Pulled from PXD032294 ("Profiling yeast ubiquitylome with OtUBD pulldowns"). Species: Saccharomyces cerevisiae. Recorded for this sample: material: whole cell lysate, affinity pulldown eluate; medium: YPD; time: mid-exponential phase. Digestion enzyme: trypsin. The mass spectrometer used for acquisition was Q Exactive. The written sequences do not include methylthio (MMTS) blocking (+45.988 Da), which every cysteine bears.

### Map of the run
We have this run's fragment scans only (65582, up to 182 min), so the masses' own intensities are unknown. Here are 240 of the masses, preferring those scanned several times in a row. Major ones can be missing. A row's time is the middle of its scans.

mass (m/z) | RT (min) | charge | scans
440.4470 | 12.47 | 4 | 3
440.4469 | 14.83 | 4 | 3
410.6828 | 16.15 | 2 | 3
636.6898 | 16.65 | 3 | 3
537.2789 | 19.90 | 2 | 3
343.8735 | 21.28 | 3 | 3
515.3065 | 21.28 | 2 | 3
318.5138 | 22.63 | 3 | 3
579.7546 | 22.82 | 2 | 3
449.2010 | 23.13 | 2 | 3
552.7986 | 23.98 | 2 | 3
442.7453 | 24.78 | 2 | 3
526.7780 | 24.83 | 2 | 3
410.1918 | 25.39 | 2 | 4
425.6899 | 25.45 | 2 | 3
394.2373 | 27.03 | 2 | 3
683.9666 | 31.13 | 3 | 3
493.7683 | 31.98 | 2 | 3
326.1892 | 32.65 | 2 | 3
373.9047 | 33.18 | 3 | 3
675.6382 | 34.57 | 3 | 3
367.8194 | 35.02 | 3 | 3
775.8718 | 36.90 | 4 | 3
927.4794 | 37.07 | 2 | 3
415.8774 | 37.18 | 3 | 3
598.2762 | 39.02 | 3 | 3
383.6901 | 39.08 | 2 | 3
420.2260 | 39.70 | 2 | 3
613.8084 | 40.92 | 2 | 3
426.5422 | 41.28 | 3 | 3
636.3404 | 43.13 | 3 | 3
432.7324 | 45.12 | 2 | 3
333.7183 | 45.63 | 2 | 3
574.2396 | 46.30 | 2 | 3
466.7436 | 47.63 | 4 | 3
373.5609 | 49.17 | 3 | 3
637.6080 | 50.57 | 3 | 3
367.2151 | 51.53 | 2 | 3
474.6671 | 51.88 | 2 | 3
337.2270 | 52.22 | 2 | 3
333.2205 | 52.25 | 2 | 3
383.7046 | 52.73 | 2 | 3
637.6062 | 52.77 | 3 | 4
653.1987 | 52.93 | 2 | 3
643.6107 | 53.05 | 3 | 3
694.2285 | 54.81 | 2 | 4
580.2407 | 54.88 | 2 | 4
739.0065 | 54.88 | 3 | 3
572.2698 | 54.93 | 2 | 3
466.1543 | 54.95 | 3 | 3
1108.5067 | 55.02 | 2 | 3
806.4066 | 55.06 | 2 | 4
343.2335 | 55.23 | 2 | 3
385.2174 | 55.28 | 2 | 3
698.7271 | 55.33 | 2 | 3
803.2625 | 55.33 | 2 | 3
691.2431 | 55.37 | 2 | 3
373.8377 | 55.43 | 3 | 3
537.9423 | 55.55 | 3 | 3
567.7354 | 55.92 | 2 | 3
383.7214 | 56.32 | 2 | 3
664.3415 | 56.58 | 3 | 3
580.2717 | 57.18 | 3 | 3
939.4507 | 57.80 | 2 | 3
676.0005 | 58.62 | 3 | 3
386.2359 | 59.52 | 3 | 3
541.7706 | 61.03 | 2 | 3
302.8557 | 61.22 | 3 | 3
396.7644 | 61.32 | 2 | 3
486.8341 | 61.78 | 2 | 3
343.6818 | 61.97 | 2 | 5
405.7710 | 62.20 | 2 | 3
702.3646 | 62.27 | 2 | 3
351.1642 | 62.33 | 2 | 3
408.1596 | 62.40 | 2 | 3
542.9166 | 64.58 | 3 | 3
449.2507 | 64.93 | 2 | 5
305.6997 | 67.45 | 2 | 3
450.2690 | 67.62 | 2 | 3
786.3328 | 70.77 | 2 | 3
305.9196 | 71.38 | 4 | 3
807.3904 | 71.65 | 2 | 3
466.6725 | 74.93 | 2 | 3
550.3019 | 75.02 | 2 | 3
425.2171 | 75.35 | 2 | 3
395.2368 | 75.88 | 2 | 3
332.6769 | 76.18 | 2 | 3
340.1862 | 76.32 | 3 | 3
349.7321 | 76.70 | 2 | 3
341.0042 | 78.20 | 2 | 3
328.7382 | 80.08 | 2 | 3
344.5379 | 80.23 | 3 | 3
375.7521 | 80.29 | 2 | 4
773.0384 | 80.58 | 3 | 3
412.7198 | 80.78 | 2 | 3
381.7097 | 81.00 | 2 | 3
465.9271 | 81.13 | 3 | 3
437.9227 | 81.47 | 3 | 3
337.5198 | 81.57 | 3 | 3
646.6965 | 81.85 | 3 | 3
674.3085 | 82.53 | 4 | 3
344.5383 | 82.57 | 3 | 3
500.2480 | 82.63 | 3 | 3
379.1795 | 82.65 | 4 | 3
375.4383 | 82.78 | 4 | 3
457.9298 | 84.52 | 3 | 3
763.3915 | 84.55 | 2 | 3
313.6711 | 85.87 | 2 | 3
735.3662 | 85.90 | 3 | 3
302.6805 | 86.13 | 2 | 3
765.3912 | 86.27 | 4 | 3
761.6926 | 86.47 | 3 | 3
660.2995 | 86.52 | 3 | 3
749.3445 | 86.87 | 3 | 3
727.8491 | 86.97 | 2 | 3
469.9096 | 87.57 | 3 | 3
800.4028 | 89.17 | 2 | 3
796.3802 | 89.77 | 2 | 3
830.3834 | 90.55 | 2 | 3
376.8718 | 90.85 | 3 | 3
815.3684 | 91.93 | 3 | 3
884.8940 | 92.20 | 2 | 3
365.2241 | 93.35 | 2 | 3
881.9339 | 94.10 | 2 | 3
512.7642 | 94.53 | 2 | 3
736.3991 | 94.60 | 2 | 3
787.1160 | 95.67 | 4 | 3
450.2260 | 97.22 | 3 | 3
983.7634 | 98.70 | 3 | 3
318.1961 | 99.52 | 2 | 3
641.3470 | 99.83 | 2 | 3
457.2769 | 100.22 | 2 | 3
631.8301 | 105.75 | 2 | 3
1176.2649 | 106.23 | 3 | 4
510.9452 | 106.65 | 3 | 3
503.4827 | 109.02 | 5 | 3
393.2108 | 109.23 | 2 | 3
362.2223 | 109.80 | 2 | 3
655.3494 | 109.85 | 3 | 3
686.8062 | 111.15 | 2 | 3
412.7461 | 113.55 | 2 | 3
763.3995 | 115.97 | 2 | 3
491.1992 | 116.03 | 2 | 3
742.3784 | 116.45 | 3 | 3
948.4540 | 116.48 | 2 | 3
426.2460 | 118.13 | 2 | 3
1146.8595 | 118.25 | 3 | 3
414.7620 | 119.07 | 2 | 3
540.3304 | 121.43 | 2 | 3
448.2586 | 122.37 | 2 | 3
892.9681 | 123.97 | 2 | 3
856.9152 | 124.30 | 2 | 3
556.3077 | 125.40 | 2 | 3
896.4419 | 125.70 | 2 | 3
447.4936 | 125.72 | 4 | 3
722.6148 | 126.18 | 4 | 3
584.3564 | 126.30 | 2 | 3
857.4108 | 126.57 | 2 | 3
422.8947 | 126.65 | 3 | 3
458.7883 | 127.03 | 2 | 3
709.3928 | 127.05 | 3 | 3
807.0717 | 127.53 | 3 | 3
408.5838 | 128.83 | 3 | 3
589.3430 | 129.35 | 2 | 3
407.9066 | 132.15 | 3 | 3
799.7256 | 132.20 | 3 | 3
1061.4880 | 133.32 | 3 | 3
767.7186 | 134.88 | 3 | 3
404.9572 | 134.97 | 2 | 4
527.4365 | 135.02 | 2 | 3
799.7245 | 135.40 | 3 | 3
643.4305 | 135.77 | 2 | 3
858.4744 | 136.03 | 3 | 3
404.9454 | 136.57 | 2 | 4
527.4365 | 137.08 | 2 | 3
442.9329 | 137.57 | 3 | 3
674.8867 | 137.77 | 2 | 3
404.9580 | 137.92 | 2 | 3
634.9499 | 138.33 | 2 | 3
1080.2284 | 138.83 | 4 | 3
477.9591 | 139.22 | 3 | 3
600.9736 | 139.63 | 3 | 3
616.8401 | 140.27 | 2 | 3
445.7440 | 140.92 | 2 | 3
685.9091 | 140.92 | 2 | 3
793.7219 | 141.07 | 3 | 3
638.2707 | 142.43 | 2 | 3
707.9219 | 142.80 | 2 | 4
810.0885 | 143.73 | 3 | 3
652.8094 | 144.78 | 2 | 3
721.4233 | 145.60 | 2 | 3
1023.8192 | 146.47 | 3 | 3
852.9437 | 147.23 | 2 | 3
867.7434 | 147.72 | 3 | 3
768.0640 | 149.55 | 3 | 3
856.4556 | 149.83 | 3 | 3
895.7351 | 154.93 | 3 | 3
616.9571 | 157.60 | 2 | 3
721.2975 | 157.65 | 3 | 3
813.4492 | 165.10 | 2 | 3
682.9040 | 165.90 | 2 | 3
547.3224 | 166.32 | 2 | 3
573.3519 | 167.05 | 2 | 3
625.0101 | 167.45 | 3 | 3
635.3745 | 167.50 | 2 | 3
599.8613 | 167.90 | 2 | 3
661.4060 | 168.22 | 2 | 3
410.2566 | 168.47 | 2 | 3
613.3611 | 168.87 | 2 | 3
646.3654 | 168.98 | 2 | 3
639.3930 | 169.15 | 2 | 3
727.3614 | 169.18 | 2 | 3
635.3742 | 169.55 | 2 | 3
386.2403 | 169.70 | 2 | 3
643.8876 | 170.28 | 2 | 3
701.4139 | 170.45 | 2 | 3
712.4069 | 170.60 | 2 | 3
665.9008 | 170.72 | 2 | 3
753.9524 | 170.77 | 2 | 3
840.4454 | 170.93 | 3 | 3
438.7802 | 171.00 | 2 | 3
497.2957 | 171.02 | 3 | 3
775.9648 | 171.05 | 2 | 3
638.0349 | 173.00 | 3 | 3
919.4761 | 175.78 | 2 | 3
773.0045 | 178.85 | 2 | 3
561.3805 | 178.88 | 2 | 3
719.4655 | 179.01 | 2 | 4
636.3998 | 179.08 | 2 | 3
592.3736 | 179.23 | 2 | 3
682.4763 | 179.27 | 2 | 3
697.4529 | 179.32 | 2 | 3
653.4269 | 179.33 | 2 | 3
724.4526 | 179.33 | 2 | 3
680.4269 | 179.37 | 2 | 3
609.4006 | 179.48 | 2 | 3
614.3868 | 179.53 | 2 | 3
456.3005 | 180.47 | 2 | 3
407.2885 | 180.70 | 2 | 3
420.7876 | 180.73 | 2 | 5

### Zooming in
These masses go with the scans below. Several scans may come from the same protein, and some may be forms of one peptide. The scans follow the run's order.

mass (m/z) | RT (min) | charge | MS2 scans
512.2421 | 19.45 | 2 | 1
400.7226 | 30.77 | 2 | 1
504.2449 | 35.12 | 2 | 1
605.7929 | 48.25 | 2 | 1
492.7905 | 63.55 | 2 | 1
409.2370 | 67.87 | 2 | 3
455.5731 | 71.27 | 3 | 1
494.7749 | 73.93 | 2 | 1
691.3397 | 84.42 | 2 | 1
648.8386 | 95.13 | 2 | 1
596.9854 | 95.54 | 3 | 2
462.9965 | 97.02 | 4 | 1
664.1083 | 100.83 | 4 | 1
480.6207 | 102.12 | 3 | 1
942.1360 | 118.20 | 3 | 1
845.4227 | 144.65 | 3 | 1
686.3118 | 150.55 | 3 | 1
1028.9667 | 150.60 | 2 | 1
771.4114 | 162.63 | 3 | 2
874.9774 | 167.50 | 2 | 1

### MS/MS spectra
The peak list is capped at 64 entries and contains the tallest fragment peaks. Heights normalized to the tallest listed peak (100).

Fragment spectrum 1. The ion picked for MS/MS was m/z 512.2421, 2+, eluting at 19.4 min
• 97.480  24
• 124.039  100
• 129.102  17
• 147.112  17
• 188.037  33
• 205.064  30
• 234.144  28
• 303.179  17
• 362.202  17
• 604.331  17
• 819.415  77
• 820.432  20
Ion assignments:
m/z 147.112: y1
m/z 234.144: y2
m/z 362.202: y3
m/z 604.331: y5
m/z 819.415: y7
m/z 205.064: b2
m/z 129.102: y1-H2O
Ranking:
1) GM(ox)SQEIQSK 99%
From: Protein PET10 (PET10, P36139)

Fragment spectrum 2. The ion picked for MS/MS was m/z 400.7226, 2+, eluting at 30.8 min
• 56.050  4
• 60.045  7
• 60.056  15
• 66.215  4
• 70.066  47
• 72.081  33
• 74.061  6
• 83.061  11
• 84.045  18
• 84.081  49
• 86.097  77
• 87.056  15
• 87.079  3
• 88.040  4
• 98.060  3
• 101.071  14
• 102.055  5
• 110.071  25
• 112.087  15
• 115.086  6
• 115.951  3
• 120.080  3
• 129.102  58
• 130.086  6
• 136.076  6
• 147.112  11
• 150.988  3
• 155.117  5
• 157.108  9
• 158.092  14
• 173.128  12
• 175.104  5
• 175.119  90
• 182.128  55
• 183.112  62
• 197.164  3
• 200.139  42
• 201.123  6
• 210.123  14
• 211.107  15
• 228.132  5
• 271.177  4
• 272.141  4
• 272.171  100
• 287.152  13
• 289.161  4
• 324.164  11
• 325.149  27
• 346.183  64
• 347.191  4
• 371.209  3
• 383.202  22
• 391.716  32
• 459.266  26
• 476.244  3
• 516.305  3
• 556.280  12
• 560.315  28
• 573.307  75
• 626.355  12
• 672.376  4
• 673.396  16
Ion assignments:
m/z 175.119: y1
m/z 289.161: y2
m/z 346.183: y3
m/z 459.266: y4
m/z 573.307: y5
m/z 672.376: y6
m/z 228.132: b2
m/z 157.108: y1-H2O
m/z 158.092: y1-NH3
m/z 556.280: y5-NH3
m/z 210.123: b2-H2O
m/z 211.107: b2-NH3
m/z 324.164: b3-H2O
m/z 325.149: b3-NH3
m/z 101.071: a1
m/z 200.139: a2
m/z 391.716: precursor-H2O^2+
m/z 72.081: imm V
m/z 84.045: imm Q-NH3
m/z 86.097: imm L/I
m/z 87.056: imm N
m/z 112.087: imm R-NH3
Ranking:
1) QVNIGNR 99%
From: Transcriptional regulator URE2 (URE2, P23202)

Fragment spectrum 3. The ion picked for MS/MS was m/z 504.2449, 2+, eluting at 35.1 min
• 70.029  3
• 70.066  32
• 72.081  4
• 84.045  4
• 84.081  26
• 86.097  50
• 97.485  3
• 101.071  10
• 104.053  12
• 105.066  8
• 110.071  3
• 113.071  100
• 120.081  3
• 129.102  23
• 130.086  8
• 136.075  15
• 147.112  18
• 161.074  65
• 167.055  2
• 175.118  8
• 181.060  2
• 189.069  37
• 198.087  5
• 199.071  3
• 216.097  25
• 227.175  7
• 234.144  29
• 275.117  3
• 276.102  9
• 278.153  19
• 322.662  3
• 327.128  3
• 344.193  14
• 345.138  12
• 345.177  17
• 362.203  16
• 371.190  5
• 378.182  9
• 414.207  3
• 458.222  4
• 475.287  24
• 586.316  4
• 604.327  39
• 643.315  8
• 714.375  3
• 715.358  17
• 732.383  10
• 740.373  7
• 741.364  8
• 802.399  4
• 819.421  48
Relative to scan 1, this peptide measures about 15.99 Da lighter. Shared peaks include that scan's y1, y2, y3, y5 and y7. Moved by the same mass: that scan's b2 to 189.069.
Ion assignments:
m/z 147.112: y1
m/z 234.144: y2
m/z 362.203: y3
m/z 475.287: y4
m/z 604.327: y5
m/z 732.383: y6
m/z 819.421: y7
m/z 189.069: b2
m/z 276.102: b3
m/z 129.102: y1-H2O
m/z 130.086: y1-NH3
m/z 344.193: y3-H2O
m/z 345.177: y3-NH3
m/z 586.316: y5-H2O
m/z 714.375: y6-H2O
m/z 715.358: y6-NH3
m/z 802.399: y7-NH3
m/z 161.074: a2
m/z 198.087: int. SQ-H2O
m/z 216.097: int. SQ
m/z 327.128: int. SQE-H2O
m/z 345.138: int. SQE
m/z 371.190: int. QEI
m/z 458.222: int. SQEI
m/z 84.045: imm E-H2O
m/z 84.081: imm K-NH3
m/z 86.097: imm L/I
m/z 101.071: imm Q
m/z 104.053: imm M
Ranking:
1) GMSQEIQSK 99%
From: Protein PET10 (PET10, P36139)

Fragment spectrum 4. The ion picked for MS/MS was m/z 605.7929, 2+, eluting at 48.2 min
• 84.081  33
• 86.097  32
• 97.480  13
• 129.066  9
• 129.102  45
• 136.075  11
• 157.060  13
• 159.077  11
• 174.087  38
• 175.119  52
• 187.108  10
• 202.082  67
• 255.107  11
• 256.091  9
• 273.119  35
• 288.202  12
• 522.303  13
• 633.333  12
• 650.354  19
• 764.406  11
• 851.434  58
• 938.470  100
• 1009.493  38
Ion assignments:
m/z 175.119: y1
m/z 288.202: y2
m/z 522.303: y4
m/z 650.354: y5
m/z 764.406: y6
m/z 851.434: y7
m/z 938.470: y8
m/z 1009.493: y9
m/z 202.082: b2
m/z 273.119: b3
m/z 633.333: y5-NH3
m/z 255.107: b3-H2O
m/z 256.091: b3-NH3
m/z 174.087: a2
m/z 159.077: int. SA
m/z 86.097: imm L/I
Ranking:
1) NSASSNQSFIR 99%
From: Nucleolar pre-ribosomal-associated protein 2 (URB2, P47108)

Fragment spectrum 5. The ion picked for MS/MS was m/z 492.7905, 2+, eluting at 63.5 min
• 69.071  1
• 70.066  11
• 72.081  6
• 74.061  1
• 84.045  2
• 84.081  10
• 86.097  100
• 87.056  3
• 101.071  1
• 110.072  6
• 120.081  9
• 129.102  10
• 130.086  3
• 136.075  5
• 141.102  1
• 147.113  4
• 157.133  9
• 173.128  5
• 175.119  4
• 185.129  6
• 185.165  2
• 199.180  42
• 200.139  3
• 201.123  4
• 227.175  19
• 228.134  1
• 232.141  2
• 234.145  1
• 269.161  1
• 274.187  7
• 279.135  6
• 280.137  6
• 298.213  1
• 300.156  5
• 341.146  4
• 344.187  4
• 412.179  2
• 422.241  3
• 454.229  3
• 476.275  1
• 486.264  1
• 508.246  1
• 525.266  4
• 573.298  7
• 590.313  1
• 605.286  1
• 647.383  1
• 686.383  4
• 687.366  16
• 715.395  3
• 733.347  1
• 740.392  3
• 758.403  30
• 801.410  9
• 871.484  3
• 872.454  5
Ion assignments:
m/z 147.113: y1
m/z 234.145: y2
m/z 476.275: y4
m/z 590.313: y5
m/z 687.366: y6
m/z 344.187: y6^2+
m/z 758.403: y7
m/z 871.484: y8
m/z 227.175: b2
m/z 298.213: b3
m/z 129.102: y1-H2O
m/z 130.086: y1-NH3
m/z 740.392: y7-H2O
m/z 199.180: a2
m/z 157.133: int. IA-CO
m/z 173.128: int. LS-CO
m/z 185.129: int. IA
m/z 201.123: int. LS
m/z 341.146: int. PNE
m/z 412.179: int. APNE
m/z 454.229: int. PNEL
m/z 70.066: imm P
m/z 84.045: imm E-H2O
m/z 84.081: imm K-NH3
m/z 86.097: imm L/I
m/z 87.056: imm N
Ranking:
1) IIAPNELSK 99%
From: Cleavage factor two protein 2 (CFT2, Q12102)

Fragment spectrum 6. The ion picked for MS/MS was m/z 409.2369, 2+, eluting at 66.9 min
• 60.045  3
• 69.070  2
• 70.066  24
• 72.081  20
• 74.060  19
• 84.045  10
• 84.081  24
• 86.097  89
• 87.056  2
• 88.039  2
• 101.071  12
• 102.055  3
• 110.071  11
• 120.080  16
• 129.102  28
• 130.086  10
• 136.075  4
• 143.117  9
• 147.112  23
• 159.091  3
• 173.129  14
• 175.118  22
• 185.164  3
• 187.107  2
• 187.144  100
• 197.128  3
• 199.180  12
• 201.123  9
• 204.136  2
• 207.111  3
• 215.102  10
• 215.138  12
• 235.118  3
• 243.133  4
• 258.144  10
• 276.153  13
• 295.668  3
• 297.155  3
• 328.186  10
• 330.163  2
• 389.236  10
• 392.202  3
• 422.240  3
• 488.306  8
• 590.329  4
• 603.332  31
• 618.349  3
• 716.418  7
Ion assignments:
m/z 147.112: y1
m/z 276.153: y2
m/z 389.236: y3
m/z 488.306: y4
m/z 603.332: y5
m/z 716.418: y6
m/z 215.138: b2
m/z 330.163: b3
m/z 129.102: y1-H2O
m/z 130.086: y1-NH3
m/z 258.144: y2-H2O
m/z 197.128: b2-H2O
m/z 74.060: a1
m/z 187.144: a2
m/z 187.107: int. DV-CO
m/z 215.102: int. DV
m/z 243.133: int. LE
m/z 328.186: int. LDV
m/z 72.081: imm V
m/z 84.045: imm E-H2O
m/z 84.081: imm K-NH3
m/z 86.097: imm L/I
m/z 88.039: imm D
m/z 102.055: imm E
Ranking:
1) TLDVLEK 99%
From: tRNA (adenine(58)-N(1))-methyltransferase catalytic subunit TRM61 (GCD14, P46959)

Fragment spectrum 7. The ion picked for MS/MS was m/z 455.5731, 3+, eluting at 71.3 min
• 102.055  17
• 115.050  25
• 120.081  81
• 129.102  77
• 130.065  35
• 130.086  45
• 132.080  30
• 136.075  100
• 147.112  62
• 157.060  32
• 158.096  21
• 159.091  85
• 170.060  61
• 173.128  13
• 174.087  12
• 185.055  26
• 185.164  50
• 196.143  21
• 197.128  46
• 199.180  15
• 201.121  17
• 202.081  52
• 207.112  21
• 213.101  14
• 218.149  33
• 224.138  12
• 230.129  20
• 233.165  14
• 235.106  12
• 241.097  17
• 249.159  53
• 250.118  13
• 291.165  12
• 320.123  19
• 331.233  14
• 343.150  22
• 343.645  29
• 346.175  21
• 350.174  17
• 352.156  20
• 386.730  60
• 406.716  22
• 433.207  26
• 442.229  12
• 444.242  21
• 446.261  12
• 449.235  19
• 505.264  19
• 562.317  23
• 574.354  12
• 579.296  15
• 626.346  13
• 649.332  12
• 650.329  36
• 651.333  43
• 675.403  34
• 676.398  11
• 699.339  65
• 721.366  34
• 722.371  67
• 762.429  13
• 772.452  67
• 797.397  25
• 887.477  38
Ion assignments:
m/z 147.112: y1
m/z 218.149: y2
m/z 331.233: y3
m/z 446.261: y4
m/z 574.354: y5
m/z 675.403: y6
m/z 772.452: y7
m/z 386.730: y7^2+
m/z 887.477: y8
m/z 444.242: y8^2+
m/z 202.081: b2
m/z 129.102: y1-H2O
m/z 130.086: y1-NH3
m/z 201.121: y2-NH3
m/z 185.055: b2-NH3
m/z 174.087: a2
m/z 442.229: int. DPTK
m/z 626.346: int. PTKDLA
m/z 136.075: imm Y
Ranking:
1) SNYIDPTKDLAK 99%
From: Protein PET10 (PET10, P36139)

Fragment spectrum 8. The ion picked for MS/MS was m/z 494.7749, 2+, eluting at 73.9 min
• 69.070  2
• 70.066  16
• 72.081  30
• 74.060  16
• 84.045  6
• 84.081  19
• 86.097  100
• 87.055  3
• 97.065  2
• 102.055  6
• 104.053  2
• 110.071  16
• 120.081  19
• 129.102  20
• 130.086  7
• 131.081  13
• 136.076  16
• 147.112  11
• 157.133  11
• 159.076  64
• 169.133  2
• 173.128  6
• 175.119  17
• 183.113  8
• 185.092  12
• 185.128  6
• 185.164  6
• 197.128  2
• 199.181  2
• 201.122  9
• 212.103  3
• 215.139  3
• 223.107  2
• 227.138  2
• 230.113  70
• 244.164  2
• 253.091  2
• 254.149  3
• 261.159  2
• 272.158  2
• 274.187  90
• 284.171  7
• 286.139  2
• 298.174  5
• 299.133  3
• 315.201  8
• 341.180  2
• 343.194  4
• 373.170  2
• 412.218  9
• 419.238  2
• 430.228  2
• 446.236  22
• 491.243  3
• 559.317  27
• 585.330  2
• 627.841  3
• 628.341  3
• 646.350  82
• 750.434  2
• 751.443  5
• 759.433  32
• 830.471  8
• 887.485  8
Ion assignments:
m/z 175.119: y1
m/z 274.187: y2
m/z 446.236: y4
m/z 559.317: y5
m/z 646.350: y6
m/z 759.433: y7
m/z 830.471: y8
m/z 887.485: y9
m/z 159.076: b2
m/z 230.113: b3
m/z 343.194: b4
m/z 430.228: b5
m/z 628.341: y6-H2O
m/z 212.103: b3-H2O
m/z 412.218: b5-H2O
m/z 74.060: a1
m/z 131.081: a2
m/z 315.201: a4
m/z 157.133: int. AL-CO
m/z 173.128: int. LS-CO
m/z 183.113: int. LS-H2O
m/z 185.128: int. AL
m/z 201.122: int. LS
m/z 254.149: int. ALS-H2O
m/z 272.158: int. ALS
m/z 286.139: int. IGD
m/z 373.170: int. SIGD
m/z 72.081: imm V
m/z 86.097: imm L/I
Ranking:
1) TGALSIGDVR 99%
From: Cleavage factor two protein 2 (CFT2, Q12102)

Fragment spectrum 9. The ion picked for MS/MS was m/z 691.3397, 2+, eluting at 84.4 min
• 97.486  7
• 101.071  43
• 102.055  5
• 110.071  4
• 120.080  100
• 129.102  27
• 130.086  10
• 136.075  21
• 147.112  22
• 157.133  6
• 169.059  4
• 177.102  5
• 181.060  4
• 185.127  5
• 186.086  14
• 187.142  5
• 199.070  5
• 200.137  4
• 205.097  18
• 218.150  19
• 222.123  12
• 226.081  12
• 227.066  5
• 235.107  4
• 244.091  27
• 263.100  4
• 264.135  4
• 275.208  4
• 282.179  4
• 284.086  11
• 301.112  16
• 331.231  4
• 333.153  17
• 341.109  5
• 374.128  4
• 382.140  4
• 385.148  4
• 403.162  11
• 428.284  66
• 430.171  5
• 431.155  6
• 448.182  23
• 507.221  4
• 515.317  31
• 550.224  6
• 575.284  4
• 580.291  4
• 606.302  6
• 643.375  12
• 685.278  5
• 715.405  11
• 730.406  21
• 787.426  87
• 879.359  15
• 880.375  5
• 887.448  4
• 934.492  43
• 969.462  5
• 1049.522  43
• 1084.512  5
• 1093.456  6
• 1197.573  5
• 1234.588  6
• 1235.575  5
Ion assignments:
m/z 147.112: y1
m/z 218.150: y2
m/z 331.231: y3
m/z 428.284: y4
m/z 515.317: y5
m/z 643.375: y6
m/z 730.406: y7
m/z 787.426: y8
m/z 934.492: y9
m/z 1049.522: y10
m/z 1234.588: y12
m/z 205.097: b2
m/z 333.153: b3
m/z 448.182: b4
m/z 1235.575: b12
m/z 129.102: y1-H2O
m/z 130.086: y1-NH3
m/z 200.137: y2-H2O
m/z 580.291: y11-H2O^2+
m/z 430.171: b4-H2O
m/z 431.155: b4-NH3
m/z 177.102: a2
m/z 157.133: int. LA-CO
m/z 185.127: int. LA
m/z 186.086: int. GQ
m/z 235.107: int. DF-CO
m/z 244.091: int. QD
m/z 263.100: int. DF
m/z 282.179: int. PLA
m/z 301.112: int. GQD
m/z 101.071: imm Q
m/z 120.080: imm F
Ranking:
1) FGQDFGSQSPLAK 99%
From: SIT4-associating protein SAP185 (SAP185, P40856)

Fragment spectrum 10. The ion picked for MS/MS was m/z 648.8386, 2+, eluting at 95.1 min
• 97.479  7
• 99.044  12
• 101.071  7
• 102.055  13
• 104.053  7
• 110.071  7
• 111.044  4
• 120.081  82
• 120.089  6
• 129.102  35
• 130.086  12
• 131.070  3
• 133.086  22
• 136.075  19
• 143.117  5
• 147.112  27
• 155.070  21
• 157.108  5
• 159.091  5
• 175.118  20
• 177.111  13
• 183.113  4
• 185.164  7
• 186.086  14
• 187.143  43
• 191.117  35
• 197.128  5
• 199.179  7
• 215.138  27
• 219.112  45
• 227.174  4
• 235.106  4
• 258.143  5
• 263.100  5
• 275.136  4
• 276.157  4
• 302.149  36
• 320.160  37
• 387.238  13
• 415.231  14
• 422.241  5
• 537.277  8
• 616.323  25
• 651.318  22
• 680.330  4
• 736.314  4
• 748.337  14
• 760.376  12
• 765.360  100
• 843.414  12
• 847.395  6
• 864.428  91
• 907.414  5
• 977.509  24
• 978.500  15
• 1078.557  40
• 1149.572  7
Ion assignments:
m/z 175.118: y1
m/z 537.277: y4
m/z 651.318: y5
m/z 765.360: y6
m/z 864.428: y7
m/z 977.509: y8
m/z 1078.557: y9
m/z 219.112: b2
m/z 320.160: b3
m/z 157.108: y1-H2O
m/z 748.337: y6-NH3
m/z 847.395: y7-NH3
m/z 302.149: b3-H2O
m/z 415.231: b4-H2O
m/z 191.117: a2
m/z 187.143: int. TL-CO
m/z 197.128: int. TL-H2O
m/z 215.138: int. TL
m/z 120.081: imm F
Ranking:
1) FATLVNNNFTR 99%
From: Nucleolar pre-ribosomal-associated protein 2 (URB2, P47108)

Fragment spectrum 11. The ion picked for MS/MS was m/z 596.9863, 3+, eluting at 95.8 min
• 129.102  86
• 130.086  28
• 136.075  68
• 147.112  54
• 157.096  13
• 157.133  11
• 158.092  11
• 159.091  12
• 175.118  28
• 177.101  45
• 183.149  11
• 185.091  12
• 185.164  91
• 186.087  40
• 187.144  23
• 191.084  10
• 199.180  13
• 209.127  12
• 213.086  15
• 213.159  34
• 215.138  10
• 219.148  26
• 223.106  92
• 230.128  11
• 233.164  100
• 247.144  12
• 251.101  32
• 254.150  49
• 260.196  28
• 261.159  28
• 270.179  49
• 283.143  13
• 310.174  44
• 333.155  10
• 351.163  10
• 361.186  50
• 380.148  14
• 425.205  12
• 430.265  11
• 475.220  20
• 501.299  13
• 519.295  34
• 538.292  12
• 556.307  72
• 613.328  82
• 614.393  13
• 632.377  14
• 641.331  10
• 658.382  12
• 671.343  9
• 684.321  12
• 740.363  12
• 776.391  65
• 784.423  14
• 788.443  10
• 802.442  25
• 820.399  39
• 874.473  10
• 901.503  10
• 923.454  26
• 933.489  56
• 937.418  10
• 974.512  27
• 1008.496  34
Ion assignments: none made
Ranking: unknown

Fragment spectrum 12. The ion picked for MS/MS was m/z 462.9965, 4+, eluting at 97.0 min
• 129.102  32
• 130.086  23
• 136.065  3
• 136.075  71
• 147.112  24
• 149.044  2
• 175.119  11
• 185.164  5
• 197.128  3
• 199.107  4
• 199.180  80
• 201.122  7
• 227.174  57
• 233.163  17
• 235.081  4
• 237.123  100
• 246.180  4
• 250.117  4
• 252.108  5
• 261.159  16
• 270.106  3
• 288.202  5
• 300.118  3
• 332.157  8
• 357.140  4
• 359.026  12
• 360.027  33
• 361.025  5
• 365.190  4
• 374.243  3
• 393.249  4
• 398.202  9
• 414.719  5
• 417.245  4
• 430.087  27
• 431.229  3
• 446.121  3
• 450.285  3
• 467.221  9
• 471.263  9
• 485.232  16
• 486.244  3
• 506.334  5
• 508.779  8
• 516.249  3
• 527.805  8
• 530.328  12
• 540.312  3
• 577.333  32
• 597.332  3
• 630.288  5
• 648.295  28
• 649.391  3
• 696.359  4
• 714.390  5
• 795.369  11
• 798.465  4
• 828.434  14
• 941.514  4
Ion assignments:
m/z 147.112: y1
m/z 246.180: y2
m/z 577.333: y5
m/z 714.390: y6
m/z 828.434: y7
m/z 414.719: y7^2+
m/z 941.514: y8
m/z 471.263: y8^2+
m/z 527.805: y9^2+
m/z 398.202: b4
m/z 485.232: b5
m/z 648.295: b6
m/z 795.369: b7
m/z 129.102: y1-H2O
m/z 130.086: y1-NH3
m/z 467.221: b5-H2O
m/z 630.288: b6-H2O
m/z 270.106: int. GPD
m/z 300.118: int. PDS
m/z 332.157: int. PAY
m/z 357.140: int. GPDS
m/z 365.190: int. INH
m/z 374.243: int. FLI
m/z 431.229: int. PAYV
m/z 136.075: imm Y
Ranking:
1) KGPDSYFLINHPAYVK 99%
From: Nucleolar pre-ribosomal-associated protein 2 (URB2, P47108)

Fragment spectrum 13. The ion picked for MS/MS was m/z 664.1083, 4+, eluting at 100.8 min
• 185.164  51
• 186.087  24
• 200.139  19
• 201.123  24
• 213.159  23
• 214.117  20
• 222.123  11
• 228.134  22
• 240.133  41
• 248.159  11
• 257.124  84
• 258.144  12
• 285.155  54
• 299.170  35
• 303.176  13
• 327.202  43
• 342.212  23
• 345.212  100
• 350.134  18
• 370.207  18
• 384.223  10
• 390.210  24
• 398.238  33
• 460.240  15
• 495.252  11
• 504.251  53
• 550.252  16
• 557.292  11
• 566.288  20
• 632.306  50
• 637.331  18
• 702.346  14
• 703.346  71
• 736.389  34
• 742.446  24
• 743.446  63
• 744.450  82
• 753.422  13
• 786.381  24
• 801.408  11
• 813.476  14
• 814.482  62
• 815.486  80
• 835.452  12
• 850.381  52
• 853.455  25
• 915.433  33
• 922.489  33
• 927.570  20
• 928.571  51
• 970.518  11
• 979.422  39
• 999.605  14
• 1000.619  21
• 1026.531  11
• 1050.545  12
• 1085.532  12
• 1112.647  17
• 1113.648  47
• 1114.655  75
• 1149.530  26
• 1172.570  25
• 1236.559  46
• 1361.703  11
Ion assignments:
m/z 248.159: y2
m/z 345.212: y3
m/z 460.240: y4
m/z 736.389: y6
m/z 835.452: y7
m/z 922.489: y8
m/z 1050.545: y9
m/z 853.455: y15^2+
m/z 258.144: b2
m/z 1361.703: b12
m/z 327.202: y3-H2O
m/z 240.133: b2-H2O
m/z 702.346: b6-H2O
m/z 801.408: b7-H2O
m/z 703.346: b6-H2O M+1
Ranking:
1) EKYDAIVKPTTDKLQSVYIDPTK selected as M+1 90%
From: Protein PET10 (PET10, P36139)

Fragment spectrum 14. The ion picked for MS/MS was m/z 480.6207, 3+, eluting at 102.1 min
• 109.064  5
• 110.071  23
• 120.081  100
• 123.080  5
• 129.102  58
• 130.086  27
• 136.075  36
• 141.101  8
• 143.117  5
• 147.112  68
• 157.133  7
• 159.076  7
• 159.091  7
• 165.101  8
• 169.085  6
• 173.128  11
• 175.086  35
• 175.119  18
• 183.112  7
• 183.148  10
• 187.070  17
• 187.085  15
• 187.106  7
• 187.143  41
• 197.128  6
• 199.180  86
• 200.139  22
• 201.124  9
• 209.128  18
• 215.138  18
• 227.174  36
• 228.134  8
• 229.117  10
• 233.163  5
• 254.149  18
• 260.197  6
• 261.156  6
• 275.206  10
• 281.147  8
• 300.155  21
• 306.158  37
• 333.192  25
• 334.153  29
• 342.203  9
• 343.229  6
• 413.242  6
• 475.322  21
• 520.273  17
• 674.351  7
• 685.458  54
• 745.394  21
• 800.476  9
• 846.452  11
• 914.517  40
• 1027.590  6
Ion assignments:
m/z 147.112: y1
m/z 275.206: y2
m/z 475.322: y4
m/z 685.458: y6
m/z 343.229: y6^2+
m/z 800.476: y7
m/z 914.517: y8
m/z 1027.590: y9
m/z 227.174: b2
m/z 342.203: b3
m/z 413.242: b4
m/z 129.102: y1-H2O
m/z 130.086: y1-NH3
m/z 199.180: a2
m/z 300.155: int. LDA
Ranking:
1) LLDAINDPISIKK 99%
From: Nucleolar pre-ribosomal-associated protein 2 (URB2, P47108)

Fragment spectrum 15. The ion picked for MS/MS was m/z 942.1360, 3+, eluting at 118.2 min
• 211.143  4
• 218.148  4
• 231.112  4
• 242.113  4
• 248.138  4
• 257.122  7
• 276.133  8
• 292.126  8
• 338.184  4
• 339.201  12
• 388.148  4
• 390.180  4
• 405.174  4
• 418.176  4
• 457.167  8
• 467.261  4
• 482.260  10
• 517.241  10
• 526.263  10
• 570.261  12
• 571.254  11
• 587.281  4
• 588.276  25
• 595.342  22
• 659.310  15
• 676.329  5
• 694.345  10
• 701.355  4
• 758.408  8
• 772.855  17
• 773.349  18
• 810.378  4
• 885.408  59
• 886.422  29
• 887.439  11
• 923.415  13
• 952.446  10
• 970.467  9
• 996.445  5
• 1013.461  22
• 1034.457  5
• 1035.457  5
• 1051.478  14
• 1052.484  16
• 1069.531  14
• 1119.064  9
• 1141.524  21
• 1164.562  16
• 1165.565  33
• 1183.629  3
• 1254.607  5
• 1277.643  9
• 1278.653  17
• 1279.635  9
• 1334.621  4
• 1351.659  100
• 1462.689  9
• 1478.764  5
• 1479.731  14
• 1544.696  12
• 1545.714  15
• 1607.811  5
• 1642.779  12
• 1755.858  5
Ion assignments:
m/z 338.184: y2
m/z 659.310: y5
m/z 885.408: y7
m/z 1013.461: y8
m/z 1141.524: y9
m/z 1254.607: y10
m/z 1351.659: y11
m/z 676.329: y11^2+
m/z 1479.731: y12
m/z 1642.779: y13
m/z 1755.858: y14
m/z 1119.064: y19^2+
m/z 418.176: b4
m/z 517.241: b5
m/z 588.276: b6
m/z 970.467: b10
m/z 1069.531: b11
m/z 996.445: y8-NH3
m/z 1334.621: y11-NH3
m/z 1462.689: y12-NH3
m/z 570.261: b6-H2O
m/z 571.254: b6-NH3
m/z 952.446: b10-H2O
m/z 390.180: a4
m/z 211.143: int. PI
m/z 257.122: int. QQ
m/z 292.126: int. YQ
m/z 339.201: int. QPI
m/z 467.261: int. QPIQ
m/z 482.260: int. PPSTV
m/z 595.342: int. PPSTVI
Ranking:
1) VNM(ox)GVAPPSTVIYQPIQQPESAYYR 99%
From: [PSI+] induction protein 2 (PIN2, Q12057)

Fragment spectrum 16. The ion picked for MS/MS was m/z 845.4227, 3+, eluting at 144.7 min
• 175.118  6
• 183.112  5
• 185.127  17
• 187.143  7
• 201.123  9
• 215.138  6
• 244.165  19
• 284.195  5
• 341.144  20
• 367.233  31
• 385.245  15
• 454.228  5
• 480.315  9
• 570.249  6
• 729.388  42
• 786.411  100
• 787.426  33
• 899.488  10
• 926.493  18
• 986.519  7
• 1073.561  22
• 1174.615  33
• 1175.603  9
Ion assignments:
m/z 175.118: y1
m/z 729.388: y6
m/z 786.411: y7
m/z 899.488: y8
m/z 986.519: y9
m/z 1073.561: y10
m/z 1174.615: y11
m/z 185.127: b2
m/z 284.195: b3
m/z 385.245: b4
m/z 367.233: b4-H2O
m/z 480.315: b5-H2O
m/z 183.112: int. VT-H2O
m/z 187.143: int. TI-CO
m/z 201.123: int. VT
m/z 215.138: int. TI
m/z 341.144: int. PNE
m/z 454.228: int. PNEI
Ranking:
1) ALVTISGNCPNEITSSIGPNELTR selected as M+2 90%
From: SIT4-associating protein SAP185 (SAP185, P40856)

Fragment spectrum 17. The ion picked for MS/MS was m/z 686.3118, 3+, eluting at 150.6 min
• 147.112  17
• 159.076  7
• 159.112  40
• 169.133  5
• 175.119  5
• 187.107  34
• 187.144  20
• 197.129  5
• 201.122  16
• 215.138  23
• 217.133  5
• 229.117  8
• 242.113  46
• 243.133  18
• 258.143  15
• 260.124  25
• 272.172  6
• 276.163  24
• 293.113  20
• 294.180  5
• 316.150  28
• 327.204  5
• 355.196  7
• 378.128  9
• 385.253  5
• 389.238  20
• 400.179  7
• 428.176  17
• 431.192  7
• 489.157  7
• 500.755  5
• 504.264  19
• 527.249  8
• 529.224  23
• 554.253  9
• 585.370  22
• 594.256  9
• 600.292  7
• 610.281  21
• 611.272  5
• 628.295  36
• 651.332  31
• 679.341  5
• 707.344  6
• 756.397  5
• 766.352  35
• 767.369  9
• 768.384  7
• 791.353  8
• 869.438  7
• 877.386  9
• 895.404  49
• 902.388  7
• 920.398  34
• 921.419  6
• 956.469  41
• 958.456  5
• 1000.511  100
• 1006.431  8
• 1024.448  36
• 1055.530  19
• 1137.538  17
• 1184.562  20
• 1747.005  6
Ion assignments:
m/z 147.112: y1
m/z 389.238: y3
m/z 504.264: y4
m/z 651.332: y5
m/z 766.352: y6
m/z 895.404: y7
m/z 1024.448: y8
m/z 1137.538: y9
m/z 400.179: b4
m/z 529.224: b5
m/z 628.295: b6
m/z 791.353: b7
m/z 920.398: b8
m/z 877.386: y7-H2O
m/z 1006.431: y8-H2O
m/z 610.281: b6-H2O
m/z 611.272: b6-NH3
m/z 902.388: b8-H2O
m/z 258.143: a3
m/z 378.128: int. DFD
m/z 428.176: int. PSNE
Ranking:
1) TPSNEVYELEEDFDLEK 99%
From: [PSI+] induction protein 2 (PIN2, Q12057)

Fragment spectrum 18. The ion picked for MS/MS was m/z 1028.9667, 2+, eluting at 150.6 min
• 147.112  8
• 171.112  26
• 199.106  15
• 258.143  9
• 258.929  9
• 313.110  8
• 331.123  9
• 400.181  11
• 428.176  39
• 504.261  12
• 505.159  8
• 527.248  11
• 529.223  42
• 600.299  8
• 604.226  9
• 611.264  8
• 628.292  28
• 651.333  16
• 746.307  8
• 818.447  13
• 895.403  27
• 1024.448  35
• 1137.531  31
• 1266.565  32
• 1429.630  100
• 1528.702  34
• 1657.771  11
Same neutral mass as scan 17, in a different charge state and at about the same time. Recurring here: that scan's b5, b6, y1, y4, y5, y7, y8 and y9.
Ion assignments:
m/z 147.112: y1
m/z 504.261: y4
m/z 651.333: y5
m/z 895.403: y7
m/z 1024.448: y8
m/z 1137.531: y9
m/z 1266.565: y10
m/z 1429.630: y11
m/z 1528.702: y12
m/z 199.106: b2
m/z 400.181: b4
m/z 529.223: b5
m/z 628.292: b6
m/z 611.264: b6-NH3
m/z 171.112: a2
m/z 258.143: a3
m/z 600.299: a6
m/z 331.123: int. SNE
m/z 428.176: int. PSNE
m/z 527.248: int. PSNEV
Ranking:
1) TPSNEVYELEEDFDLEK 99%
From: [PSI+] induction protein 2 (PIN2, Q12057)

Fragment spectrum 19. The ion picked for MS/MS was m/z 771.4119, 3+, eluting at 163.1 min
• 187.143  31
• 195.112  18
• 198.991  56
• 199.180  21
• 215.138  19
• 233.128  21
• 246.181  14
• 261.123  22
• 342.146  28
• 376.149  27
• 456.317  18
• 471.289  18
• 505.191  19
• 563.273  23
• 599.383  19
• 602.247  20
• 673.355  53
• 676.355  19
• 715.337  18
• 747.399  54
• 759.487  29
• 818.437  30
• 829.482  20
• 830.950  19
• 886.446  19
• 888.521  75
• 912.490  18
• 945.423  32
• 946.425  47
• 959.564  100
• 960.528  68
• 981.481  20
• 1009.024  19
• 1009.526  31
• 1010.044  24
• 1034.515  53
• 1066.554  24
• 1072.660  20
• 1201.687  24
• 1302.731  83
Ion assignments:
m/z 246.181: y2
m/z 456.317: y4
m/z 759.487: y6
m/z 888.521: y7
m/z 959.564: y8
m/z 1072.660: y9
m/z 1201.687: y10
m/z 1302.731: y11
m/z 960.528: y16^2+
m/z 1009.024: y17^2+
m/z 471.289: y8-H2O^2+
m/z 376.149: int. PYD
m/z 505.191: int. PYDE
m/z 602.247: int. PPYDE
m/z 1009.526: y17^2+ M+1
Ranking:
1) (pyro)-QLAPPYDEITELAEFRPLVK 99%
From: Vacuolar protein sorting-associated protein 17 (VPS17, P32913)

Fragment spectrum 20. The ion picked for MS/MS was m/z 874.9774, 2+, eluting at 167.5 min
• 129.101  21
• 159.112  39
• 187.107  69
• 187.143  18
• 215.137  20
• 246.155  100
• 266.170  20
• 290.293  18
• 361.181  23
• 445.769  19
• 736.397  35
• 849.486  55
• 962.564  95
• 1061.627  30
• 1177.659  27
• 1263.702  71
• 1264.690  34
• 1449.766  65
Ion assignments:
m/z 246.155: y2
m/z 361.181: y3
m/z 736.397: y6
m/z 849.486: y7
m/z 962.564: y8
m/z 1061.627: y9
m/z 1263.702: y11
m/z 1449.766: y13
m/z 187.107: b2
m/z 159.112: a2
Ranking:
1) SVIDASDVILYVLDAR 99%
From: Nuclear GTP-binding protein NUG1 (NUG1, P40010)

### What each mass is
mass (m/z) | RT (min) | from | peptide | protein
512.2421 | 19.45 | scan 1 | GM(ox)SQEIQSK | PET10
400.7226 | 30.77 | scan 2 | QVNIGNR | URE2
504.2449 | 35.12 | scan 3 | GMSQEIQSK | PET10
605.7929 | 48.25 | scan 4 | NSASSNQSFIR | URB2
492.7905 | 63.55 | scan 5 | IIAPNELSK | CFT2
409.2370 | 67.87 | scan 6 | TLDVLEK | GCD14
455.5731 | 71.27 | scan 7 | SNYIDPTKDLAK | PET10
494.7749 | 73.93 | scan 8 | TGALSIGDVR | CFT2
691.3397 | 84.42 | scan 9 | FGQDFGSQSPLAK | SAP185
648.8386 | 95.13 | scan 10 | FATLVNNNFTR | URB2
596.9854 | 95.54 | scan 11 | no label | -
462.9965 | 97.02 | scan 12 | KGPDSYFLINHPAYVK | URB2
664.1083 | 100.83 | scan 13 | EKYDAIVKPTTDKLQSVYIDPTK selected as M+1 | PET10
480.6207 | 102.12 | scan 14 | LLDAINDPISIKK | URB2
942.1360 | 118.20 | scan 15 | VNM(ox)GVAPPSTVIYQPIQQPESAYYR | PIN2
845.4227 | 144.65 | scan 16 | ALVTISGNCPNEITSSIGPNELTR selected as M+2 | SAP185
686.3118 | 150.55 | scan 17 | TPSNEVYELEEDFDLEK | PIN2
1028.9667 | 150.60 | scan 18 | TPSNEVYELEEDFDLEK | PIN2
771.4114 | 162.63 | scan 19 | (pyro)-QLAPPYDEITELAEFRPLVK | VPS17
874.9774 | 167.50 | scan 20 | SVIDASDVILYVLDAR | NUG1

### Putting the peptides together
- Scans 1, 3, 7 and 13: 3 peptides of Protein PET10 (PET10, P36139). These scans cover residues 177-185 and 188-222 of its 283 residues.
- Scans 4, 10, 12 and 14: 4 peptides of Nucleolar pre-ribosomal-associated protein 2 (URB2, P47108). These scans cover residues 81-93, 207-217, 390-405 and 567-577 of its 1174 residues.
- Scans 5 and 8: 2 peptides of Cleavage factor two protein 2 (CFT2, Q12102). These scans cover residues 325-333 and 787-796 of its 859 residues.
- Scans 9 and 16: 2 peptides of SIT4-associating protein SAP185 (SAP185, P40856). These scans cover residues 8-20 and 347-370 of its 1058 residues.
- Scans 15, 17 and 18: 2 peptides of [PSI+] induction protein 2 (PIN2, Q12057). These scans cover residues 103-127 and 141-157 of its 282 residues.